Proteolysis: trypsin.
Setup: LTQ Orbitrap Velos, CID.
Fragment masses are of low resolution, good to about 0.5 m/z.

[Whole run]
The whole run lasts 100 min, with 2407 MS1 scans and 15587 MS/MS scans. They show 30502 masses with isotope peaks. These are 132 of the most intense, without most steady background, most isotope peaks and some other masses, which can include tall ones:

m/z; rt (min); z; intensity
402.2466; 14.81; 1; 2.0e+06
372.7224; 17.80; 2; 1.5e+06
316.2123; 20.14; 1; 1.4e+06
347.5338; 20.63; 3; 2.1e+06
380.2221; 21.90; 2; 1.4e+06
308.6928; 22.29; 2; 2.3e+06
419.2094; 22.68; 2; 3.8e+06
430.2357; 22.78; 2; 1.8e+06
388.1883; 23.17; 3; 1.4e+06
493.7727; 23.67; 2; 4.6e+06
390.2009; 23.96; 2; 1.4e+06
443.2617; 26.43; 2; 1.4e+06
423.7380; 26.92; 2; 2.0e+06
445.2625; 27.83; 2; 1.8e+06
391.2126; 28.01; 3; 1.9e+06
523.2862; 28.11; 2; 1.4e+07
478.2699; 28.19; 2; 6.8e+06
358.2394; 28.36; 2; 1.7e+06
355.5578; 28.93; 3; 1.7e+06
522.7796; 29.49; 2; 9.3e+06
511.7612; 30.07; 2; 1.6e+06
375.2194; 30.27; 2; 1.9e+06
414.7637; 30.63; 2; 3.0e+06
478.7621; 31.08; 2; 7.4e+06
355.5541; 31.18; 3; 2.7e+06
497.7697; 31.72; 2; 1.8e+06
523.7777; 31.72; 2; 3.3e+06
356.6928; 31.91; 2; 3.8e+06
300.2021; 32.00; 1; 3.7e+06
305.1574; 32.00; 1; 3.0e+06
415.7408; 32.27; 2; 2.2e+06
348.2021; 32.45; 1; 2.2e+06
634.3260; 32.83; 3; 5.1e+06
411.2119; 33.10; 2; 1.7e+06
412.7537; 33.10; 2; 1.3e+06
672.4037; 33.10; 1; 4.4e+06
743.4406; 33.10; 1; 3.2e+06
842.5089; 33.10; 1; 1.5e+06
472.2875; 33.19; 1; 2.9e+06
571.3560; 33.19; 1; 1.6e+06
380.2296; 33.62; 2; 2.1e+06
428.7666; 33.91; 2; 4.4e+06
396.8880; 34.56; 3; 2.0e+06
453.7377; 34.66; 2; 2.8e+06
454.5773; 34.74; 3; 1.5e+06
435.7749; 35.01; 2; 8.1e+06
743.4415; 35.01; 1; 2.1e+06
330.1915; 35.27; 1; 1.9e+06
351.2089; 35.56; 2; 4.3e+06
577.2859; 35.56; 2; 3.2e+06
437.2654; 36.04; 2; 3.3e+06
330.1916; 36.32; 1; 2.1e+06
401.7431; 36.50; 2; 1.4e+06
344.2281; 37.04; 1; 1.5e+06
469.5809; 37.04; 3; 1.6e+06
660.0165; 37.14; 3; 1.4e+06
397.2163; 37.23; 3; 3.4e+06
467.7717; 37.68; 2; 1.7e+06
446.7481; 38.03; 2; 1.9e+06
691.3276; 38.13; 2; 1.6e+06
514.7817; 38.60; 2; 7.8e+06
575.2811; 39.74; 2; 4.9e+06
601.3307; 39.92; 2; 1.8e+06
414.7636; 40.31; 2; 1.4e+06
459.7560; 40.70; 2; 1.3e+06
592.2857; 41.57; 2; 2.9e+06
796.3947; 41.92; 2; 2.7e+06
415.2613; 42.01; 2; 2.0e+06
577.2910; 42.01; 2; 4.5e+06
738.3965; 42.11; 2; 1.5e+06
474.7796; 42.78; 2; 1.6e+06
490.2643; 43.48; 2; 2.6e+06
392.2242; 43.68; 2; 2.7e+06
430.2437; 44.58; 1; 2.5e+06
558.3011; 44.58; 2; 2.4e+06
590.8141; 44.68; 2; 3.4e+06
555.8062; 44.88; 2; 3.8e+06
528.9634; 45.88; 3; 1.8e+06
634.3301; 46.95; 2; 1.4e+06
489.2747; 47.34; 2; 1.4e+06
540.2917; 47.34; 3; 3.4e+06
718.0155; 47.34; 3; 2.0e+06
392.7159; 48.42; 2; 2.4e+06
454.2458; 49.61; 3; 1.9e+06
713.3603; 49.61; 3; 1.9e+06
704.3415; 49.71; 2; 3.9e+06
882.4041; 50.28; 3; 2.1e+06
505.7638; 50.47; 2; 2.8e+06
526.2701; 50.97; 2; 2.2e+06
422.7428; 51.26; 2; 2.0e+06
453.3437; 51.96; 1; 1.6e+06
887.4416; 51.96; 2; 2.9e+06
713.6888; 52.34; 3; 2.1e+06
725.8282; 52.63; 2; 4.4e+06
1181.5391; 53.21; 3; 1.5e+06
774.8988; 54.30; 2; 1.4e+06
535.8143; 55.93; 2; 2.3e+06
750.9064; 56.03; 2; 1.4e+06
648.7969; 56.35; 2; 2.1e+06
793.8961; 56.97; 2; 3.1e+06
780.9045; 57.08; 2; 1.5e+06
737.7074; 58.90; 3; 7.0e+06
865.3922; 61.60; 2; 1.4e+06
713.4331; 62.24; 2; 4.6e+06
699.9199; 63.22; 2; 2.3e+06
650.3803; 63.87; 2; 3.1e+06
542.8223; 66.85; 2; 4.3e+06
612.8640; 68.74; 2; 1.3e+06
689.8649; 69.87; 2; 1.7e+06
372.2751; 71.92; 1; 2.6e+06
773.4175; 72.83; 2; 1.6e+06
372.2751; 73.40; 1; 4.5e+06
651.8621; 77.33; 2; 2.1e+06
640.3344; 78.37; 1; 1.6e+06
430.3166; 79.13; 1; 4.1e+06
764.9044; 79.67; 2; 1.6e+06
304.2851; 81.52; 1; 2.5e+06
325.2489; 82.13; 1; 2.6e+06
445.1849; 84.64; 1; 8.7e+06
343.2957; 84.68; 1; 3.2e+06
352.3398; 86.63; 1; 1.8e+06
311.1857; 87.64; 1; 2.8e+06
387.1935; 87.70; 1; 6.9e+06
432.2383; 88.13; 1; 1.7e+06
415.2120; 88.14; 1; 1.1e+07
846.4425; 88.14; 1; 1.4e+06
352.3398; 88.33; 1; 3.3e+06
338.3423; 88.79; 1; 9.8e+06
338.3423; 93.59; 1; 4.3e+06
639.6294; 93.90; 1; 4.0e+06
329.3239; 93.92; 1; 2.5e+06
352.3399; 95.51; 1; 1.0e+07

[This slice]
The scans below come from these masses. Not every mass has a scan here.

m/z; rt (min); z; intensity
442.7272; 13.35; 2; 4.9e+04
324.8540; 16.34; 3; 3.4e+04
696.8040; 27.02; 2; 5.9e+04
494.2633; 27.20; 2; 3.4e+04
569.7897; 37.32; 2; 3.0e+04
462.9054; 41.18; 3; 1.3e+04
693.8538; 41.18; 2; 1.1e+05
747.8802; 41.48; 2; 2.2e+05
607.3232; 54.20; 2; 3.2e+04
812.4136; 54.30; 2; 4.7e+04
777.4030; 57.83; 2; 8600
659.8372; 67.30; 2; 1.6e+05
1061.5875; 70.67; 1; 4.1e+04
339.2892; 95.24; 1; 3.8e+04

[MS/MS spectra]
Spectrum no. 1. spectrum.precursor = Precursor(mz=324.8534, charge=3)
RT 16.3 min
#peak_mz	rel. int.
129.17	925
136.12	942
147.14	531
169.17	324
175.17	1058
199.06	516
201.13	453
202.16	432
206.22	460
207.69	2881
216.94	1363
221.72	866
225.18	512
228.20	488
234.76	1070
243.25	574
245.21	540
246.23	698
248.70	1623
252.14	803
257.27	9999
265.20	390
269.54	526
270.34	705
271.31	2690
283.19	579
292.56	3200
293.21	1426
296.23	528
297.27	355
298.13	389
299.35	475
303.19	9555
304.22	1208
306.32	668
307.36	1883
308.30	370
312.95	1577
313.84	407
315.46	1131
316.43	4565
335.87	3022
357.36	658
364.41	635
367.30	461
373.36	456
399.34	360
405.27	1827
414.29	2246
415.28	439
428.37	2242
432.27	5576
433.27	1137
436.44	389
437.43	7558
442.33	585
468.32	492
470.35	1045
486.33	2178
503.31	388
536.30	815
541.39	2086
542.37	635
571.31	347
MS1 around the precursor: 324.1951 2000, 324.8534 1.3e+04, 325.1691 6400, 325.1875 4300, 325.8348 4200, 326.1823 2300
Candidates, best first:
  VKQ(+0.98)LAEGAR: 0.98
Fragment ions: y(1) 175.17 | y(2) 246.23 | y(3) 303.19 | y(4) 432.27 | y(4) 2+ 216.94 | y(5) 503.31 | y(5) 2+ 252.14 | y(7) 2+ 373.36 | y(8) 2+ 437.43 | b(4) 470.35 | b(5) 541.39 | b(5) 2+ 271.31 | b(6) 2+ 335.87 | y(4)-H2O 414.29 | y(4) M+1 433.27 | b(5) M+1 542.37

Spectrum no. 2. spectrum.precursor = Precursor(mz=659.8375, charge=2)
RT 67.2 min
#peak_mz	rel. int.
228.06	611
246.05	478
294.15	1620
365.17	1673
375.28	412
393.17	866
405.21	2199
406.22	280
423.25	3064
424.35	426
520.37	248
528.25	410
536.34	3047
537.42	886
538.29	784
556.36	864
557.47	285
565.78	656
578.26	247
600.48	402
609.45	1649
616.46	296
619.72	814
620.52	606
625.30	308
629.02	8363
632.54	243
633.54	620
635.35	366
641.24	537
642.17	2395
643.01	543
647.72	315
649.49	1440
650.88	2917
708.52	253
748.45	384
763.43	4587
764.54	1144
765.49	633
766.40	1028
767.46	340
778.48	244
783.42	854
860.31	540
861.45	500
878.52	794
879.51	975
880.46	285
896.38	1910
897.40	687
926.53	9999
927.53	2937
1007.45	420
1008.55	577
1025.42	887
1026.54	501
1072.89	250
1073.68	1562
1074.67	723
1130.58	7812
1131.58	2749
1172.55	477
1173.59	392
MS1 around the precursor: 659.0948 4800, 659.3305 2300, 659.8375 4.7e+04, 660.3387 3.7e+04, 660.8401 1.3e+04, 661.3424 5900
Candidates, best first:
  TSGFYNLIEFK: 0.99
Fragment ions: y(2) 294.15 | y(3) 423.25 | y(4) 536.34 | y(5) 649.49 | y(6) 763.43 | y(7) 926.53 | y(8) 1073.68 | y(9) 1130.58 | y(9) 2+ 565.78 | y(10) 2+ 609.45 | b(3) 246.05 | b(4) 393.17 | b(5) 556.36 | b(7) 783.42 | b(8) 896.38 | b(9) 1025.42 | b(10) 1172.55 | y(3)-H2O 405.21 | b(3)-H2O 228.06 | b(4)-H2O 375.28 | b(7)-NH3 766.40 | b(8)-H2O 878.52 | b(8)-NH3 879.51 | b(9)-H2O 1007.45 | b(9)-NH3 1008.55 | a(4) 365.17 | prec-H2O 2+ 650.88 | y(3) M+1 424.35 | b(5) M+1 557.47 | y(6) M+1 764.54 | b(7)-NH3 M+1 767.46 | b(8)-NH3 M+1 880.46 | b(8) M+1 897.40 | y(7) M+1 927.53 | b(9) M+1 1026.54 | y(8) M+1 1074.67 | y(9) M+1 1131.58 | b(10) M+1 1173.59

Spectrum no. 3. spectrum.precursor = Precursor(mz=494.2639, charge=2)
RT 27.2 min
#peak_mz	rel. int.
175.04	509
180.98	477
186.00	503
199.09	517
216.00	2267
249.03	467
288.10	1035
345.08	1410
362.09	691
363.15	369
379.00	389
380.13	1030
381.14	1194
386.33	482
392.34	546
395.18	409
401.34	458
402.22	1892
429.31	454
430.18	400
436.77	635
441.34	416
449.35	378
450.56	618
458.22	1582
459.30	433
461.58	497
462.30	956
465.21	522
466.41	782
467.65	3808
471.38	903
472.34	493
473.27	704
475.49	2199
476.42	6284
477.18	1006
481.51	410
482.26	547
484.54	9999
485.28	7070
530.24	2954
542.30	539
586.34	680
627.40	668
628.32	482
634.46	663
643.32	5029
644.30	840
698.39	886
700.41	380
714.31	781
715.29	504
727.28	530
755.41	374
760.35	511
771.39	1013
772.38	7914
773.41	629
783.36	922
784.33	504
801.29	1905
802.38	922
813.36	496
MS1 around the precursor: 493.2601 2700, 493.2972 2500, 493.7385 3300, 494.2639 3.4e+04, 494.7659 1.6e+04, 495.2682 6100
Candidates, best first:
  SQQ(+0.98)LQNLR: 0.98
Fragment ions: y(1) 175.04 | y(2) 288.10 | y(3) 402.22 | y(4) 530.24 | y(5) 643.32 | y(6) 772.38 | b(2) 216.00 | b(3) 345.08 | b(4) 458.22 | b(5) 586.34 | b(6) 700.41 | b(7) 813.36 | y(6)-NH3 755.41 | b(2)-NH3 199.09 | prec-H2O 2+ 485.28 | b(4) M+1 459.30 | y(5) M+1 644.30 | y(6) M+1 773.41

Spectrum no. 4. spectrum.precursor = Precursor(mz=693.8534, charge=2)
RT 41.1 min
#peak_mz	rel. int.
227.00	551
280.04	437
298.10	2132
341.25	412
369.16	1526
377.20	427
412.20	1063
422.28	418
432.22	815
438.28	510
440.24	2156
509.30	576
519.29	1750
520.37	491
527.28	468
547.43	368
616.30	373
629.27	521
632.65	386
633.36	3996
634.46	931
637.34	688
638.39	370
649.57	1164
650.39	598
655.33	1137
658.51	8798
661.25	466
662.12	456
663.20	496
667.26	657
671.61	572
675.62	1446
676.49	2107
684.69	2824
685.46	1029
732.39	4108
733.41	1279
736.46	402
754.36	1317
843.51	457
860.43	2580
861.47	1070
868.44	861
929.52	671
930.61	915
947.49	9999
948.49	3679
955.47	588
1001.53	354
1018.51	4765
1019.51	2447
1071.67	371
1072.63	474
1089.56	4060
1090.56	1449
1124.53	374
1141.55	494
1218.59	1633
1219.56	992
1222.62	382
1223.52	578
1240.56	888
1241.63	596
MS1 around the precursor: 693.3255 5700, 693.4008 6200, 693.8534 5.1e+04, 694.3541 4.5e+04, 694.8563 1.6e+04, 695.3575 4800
Candidates, best first:
  APEAASQVNSWVK: 0.99
Fragment ions: y(3) 432.22 | y(4) 519.29 | y(5) 633.36 | y(6) 732.39 | y(7) 860.43 | y(8) 947.49 | y(9) 1018.51 | y(10) 1089.56 | y(11) 1218.59 | y(12) 2+ 658.51 | b(3) 298.10 | b(4) 369.16 | b(5) 440.24 | b(6) 527.28 | b(7) 655.33 | b(8) 754.36 | b(9) 868.44 | b(10) 955.47 | b(11) 1141.55 | b(12) 1240.56 | y(5)-NH3 616.30 | y(7)-NH3 843.51 | y(8)-H2O 929.52 | y(9)-NH3 1001.53 | y(10)-H2O 1071.67 | y(10)-NH3 1072.63 | b(3)-H2O 280.04 | b(5)-H2O 422.28 | b(6)-H2O 509.30 | b(7)-H2O 637.34 | b(8)-H2O 736.46 | b(11)-NH3 1124.53 | b(12)-H2O 1222.62 | b(12)-NH3 1223.52 | a(4) 341.25 | a(5) 412.20 | prec-H2O 2+ 684.69 | y(4) M+1 520.37 | y(5) M+1 634.46 | y(6) M+1 733.41 | y(7) M+1 861.47 | y(8) M+1 948.49 | y(9) M+1 1019.51 | y(10) M+1 1090.56 | y(11) M+1 1219.56 | b(12) M+1 1241.63

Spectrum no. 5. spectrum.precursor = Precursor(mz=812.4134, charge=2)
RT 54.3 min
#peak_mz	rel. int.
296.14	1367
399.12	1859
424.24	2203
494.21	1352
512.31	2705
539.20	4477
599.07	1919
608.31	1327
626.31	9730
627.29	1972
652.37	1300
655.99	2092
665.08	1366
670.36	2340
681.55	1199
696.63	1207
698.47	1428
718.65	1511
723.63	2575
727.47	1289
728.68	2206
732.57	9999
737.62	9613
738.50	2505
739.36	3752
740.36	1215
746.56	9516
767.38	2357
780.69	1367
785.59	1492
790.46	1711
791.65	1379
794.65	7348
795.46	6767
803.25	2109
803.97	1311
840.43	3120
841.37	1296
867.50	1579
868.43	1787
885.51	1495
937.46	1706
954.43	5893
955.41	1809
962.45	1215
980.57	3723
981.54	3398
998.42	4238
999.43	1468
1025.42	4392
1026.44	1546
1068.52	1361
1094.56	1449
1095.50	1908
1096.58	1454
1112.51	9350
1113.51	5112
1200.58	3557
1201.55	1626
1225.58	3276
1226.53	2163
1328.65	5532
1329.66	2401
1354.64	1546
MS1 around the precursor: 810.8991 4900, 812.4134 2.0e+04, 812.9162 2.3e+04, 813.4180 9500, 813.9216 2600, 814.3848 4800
Candidates, best first:
  LGVELSANTLSDKYN: 0.99
Fragment ions: y(2) 296.14 | y(3) 424.24 | y(4) 539.20 | y(5) 626.31 | y(6) 739.36 | y(7) 840.43 | y(8) 954.43 | y(9) 1025.42 | y(10) 1112.51 | y(11) 1225.58 | y(12) 1354.64 | y(13) 2+ 727.47 | b(4) 399.12 | b(5) 512.31 | b(7) 670.36 | b(9) 885.51 | b(10) 998.42 | b(12) 1200.58 | b(13) 1328.65 | b(14) 2+ 746.56 | y(5)-H2O 608.31 | y(10)-NH3 1095.50 | b(5)-H2O 494.21 | b(7)-H2O 652.37 | b(8)-NH3 767.38 | b(9)-H2O 867.50 | b(9)-NH3 868.43 | b(10)-H2O 980.57 | b(11)-NH3 1068.52 | prec-H2O 2+ 803.25 | y(5) M+1 627.29 | y(6) M+1 740.36 | y(7) M+1 841.37 | y(8) M+1 955.41 | b(10) M+1 999.43 | y(9) M+1 1026.44 | y(10)-NH3 M+1 1096.58 | y(10) M+1 1113.51 | b(12) M+1 1201.55 | y(11) M+1 1226.53 | b(13) M+1 1329.66

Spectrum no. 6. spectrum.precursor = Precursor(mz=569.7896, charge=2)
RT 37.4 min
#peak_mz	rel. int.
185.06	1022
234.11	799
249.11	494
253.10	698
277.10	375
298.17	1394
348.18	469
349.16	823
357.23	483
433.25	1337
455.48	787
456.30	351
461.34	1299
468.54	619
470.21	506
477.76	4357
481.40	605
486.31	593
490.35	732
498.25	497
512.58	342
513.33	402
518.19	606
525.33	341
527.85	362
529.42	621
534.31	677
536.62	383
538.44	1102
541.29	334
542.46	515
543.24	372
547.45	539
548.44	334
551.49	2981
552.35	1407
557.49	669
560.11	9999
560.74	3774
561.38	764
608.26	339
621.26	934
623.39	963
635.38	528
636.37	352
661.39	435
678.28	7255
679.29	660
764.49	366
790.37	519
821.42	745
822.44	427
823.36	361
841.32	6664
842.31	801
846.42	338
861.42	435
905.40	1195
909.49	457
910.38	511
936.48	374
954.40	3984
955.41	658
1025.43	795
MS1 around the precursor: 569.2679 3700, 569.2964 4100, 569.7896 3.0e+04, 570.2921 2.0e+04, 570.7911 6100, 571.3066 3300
Candidates, best first:
  IALYGSNAN(+0.98)SK: 0.90
  IALYGSN(+0.98)ANSK: 0.05
Fragment ions (best match): y(2) 234.11 | y(3) 349.16 | y(5) 534.31 | y(6) 621.26 | y(7) 678.28 | y(8) 841.32 | y(9) 954.40 | y(9) 2+ 477.76 | y(10) 1025.43 | b(2) 185.06 | b(3) 298.17 | b(4) 461.34 | b(5) 518.19 | b(8) 790.37 | b(9) 905.40 | y(9)-H2O 936.48 | a(4) 433.25 | prec-H2O 2+ 560.74 | y(7) M+1 679.29 | y(8) M+1 842.31 | y(9) M+1 955.41

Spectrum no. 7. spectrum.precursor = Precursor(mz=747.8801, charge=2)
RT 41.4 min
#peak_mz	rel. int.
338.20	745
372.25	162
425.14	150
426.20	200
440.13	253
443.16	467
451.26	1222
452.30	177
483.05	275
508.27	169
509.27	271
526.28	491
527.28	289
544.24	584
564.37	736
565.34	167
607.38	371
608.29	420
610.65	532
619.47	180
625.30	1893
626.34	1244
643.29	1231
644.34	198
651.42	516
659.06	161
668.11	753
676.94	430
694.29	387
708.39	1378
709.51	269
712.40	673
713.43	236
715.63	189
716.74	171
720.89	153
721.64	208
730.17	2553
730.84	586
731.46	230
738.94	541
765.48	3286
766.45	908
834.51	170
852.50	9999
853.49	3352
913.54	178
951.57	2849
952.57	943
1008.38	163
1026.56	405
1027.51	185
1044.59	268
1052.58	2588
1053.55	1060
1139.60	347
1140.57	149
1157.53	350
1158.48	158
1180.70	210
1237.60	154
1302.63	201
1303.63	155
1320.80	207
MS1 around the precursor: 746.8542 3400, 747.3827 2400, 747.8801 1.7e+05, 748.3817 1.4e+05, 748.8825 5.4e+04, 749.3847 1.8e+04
Candidates, best first:
  AADGQTVSGGSILYR: 0.99
Fragment ions: y(2) 338.20 | y(3) 451.26 | y(4) 564.37 | y(5) 651.42 | y(6) 708.39 | y(7) 765.48 | y(8) 852.50 | y(9) 951.57 | y(10) 1052.58 | y(11) 1180.70 | y(13) 2+ 676.94 | b(5) 443.16 | b(6) 544.24 | b(7) 643.29 | b(8) 730.17 | b(12) 1044.59 | b(13) 1157.53 | b(5)-H2O 425.14 | b(5)-NH3 426.20 | b(6)-H2O 526.28 | b(7)-H2O 625.30 | b(12)-H2O 1026.56 | b(13)-H2O 1139.60 | b(14)-H2O 1302.63 | prec-H2O 2+ 738.94 | y(3) M+1 452.30 | y(4) M+1 565.34 | b(7) M+1 644.34 | y(6) M+1 709.51 | y(7) M+1 766.45 | y(8) M+1 853.49 | y(9) M+1 952.57 | y(10) M+1 1053.55 | b(13) M+1 1158.48

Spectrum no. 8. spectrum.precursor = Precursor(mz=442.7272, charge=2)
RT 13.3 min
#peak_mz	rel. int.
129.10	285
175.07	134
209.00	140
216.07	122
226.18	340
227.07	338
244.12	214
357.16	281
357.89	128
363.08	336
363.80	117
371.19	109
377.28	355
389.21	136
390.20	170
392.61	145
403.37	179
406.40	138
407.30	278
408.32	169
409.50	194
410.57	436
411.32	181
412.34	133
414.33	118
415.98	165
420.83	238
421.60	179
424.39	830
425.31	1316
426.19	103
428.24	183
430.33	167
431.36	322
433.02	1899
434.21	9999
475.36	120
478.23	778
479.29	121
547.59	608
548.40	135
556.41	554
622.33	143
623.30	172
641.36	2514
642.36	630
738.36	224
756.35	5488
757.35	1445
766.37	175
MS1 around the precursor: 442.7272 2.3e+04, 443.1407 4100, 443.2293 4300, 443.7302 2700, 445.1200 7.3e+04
Candidates, best first:
  KDYTTTR: 0.99
Fragment ions: y(3) 377.28 | y(4) 478.23 | y(5) 641.36 | y(6) 756.35 | b(2) 244.12 | b(3) 407.30 | y(6)-H2O 738.36 | b(2)-H2O 226.18 | prec-H2O 2+ 434.21 | y(4) M+1 479.29 | y(5) M+1 642.36 | y(6) M+1 757.35

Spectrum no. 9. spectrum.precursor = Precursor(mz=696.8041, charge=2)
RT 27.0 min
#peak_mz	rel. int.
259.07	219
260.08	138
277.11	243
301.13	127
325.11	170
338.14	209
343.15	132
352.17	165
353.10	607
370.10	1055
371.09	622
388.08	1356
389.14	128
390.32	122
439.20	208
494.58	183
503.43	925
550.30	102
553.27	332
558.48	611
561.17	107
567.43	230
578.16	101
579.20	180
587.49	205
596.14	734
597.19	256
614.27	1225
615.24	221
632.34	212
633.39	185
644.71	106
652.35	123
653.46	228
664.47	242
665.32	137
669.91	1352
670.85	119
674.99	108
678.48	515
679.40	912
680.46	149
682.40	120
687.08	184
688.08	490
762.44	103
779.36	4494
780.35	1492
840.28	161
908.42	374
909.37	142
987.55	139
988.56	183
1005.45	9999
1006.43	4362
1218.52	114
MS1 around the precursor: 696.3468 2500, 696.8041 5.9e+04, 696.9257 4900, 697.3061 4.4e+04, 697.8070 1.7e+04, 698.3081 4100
Candidates, best first:
  SN(+0.98)GQPEPENTYR: 0.95
Fragment ions: y(2) 338.14 | y(3) 439.20 | y(4) 553.27 | y(6) 779.36 | y(7) 908.42 | y(8) 1005.45 | y(8) 2+ 503.43 | y(9) 2+ 567.43 | y(11) 2+ 653.46 | b(4) 388.08 | b(6) 614.27 | b(11) 1218.52 | b(4)-H2O 370.10 | b(6)-H2O 596.14 | b(4) M+1 389.14 | b(6) M+1 615.24 | y(6) M+1 780.35 | y(7) M+1 909.37 | y(8) M+1 1006.43

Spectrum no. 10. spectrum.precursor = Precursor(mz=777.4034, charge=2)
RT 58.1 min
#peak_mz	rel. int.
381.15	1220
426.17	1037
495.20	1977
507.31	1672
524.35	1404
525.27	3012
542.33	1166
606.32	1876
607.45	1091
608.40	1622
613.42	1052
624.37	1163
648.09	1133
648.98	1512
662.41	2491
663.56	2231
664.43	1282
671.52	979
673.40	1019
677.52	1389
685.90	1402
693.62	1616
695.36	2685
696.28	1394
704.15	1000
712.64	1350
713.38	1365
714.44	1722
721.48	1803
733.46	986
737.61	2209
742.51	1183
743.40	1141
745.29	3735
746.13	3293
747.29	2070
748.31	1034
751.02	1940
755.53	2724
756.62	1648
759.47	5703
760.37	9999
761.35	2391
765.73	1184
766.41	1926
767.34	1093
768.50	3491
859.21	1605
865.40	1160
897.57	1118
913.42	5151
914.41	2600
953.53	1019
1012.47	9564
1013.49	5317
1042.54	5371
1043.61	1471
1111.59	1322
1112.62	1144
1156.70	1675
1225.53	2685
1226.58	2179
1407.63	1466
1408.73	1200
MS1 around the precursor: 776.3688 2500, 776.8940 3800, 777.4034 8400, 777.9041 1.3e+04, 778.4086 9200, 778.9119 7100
Candidates, best first:
  GTVANVVM(+15.99)ASLNAYK: 0.99
Fragment ions: y(3) 381.15 | y(4) 495.20 | y(5) 608.40 | y(6) 695.36 | y(7) 766.41 | y(8) 913.42 | y(9) 1012.47 | y(10) 1111.59 | y(11) 1225.53 | y(12) 2+ 648.98 | b(6) 542.33 | b(14) 1407.63 | b(5)-NH3 426.17 | b(6)-H2O 524.35 | b(6)-NH3 525.27 | b(7)-NH3 624.37 | b(11)-NH3 1042.54 | prec-H2O 2+ 768.50 | y(6) M+1 696.28 | y(7) M+1 767.34 | y(8) M+1 914.41 | y(9) M+1 1013.49 | b(11)-NH3 M+1 1043.61 | y(10) M+1 1112.62 | b(14) M+1 1408.73

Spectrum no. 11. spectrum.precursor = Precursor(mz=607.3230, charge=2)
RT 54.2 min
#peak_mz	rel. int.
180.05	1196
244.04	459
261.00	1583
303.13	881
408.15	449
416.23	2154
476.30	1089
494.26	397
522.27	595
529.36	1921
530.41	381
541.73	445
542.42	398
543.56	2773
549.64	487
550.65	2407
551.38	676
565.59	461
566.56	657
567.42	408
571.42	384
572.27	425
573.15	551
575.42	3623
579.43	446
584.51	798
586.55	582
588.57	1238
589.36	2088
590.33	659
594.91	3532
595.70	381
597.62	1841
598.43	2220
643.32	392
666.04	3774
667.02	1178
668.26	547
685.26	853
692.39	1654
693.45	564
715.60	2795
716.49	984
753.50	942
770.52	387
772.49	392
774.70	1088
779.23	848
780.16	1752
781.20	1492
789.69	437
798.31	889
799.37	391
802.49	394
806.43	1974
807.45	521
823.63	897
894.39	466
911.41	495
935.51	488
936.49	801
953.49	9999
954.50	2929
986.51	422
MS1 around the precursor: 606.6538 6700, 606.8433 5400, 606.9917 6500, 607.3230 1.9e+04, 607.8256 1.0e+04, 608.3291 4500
Candidates, best first:
  IM(+15.99)FNYIIQR: 0.99
Fragment ions: y(2) 303.13 | y(3) 416.23 | y(4) 529.36 | y(5) 692.39 | y(6) 806.43 | y(7) 953.49 | b(2) 261.00 | b(3) 408.15 | b(4) 522.27 | b(5) 685.26 | b(6) 798.31 | b(7) 911.41 | y(7)-H2O 935.51 | y(7)-NH3 936.49 | b(7)-NH3 894.39 | a(4) 494.26 | prec-H2O 2+ 598.43 | y(4) M+1 530.41 | y(5) M+1 693.45 | b(6) M+1 799.37 | y(6) M+1 807.45 | y(7) M+1 954.50

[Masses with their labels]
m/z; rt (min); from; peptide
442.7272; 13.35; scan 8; KDYTTTR
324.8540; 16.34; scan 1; VKQ(+0.98)LAEGAR
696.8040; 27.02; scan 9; SN(+0.98)GQPEPENTYR
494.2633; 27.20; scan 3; SQQ(+0.98)LQNLR
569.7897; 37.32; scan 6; IALYGSNAN(+0.98)SK (site uncertain)
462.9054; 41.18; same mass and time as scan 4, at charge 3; APEAASQVNSWVK
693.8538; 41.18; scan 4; APEAASQVNSWVK
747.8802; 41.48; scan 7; AADGQTVSGGSILYR
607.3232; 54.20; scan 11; IM(+15.99)FNYIIQR
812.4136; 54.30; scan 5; LGVELSANTLSDKYN
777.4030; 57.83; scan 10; GTVANVVM(+15.99)ASLNAYK
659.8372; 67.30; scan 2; TSGFYNLIEFK
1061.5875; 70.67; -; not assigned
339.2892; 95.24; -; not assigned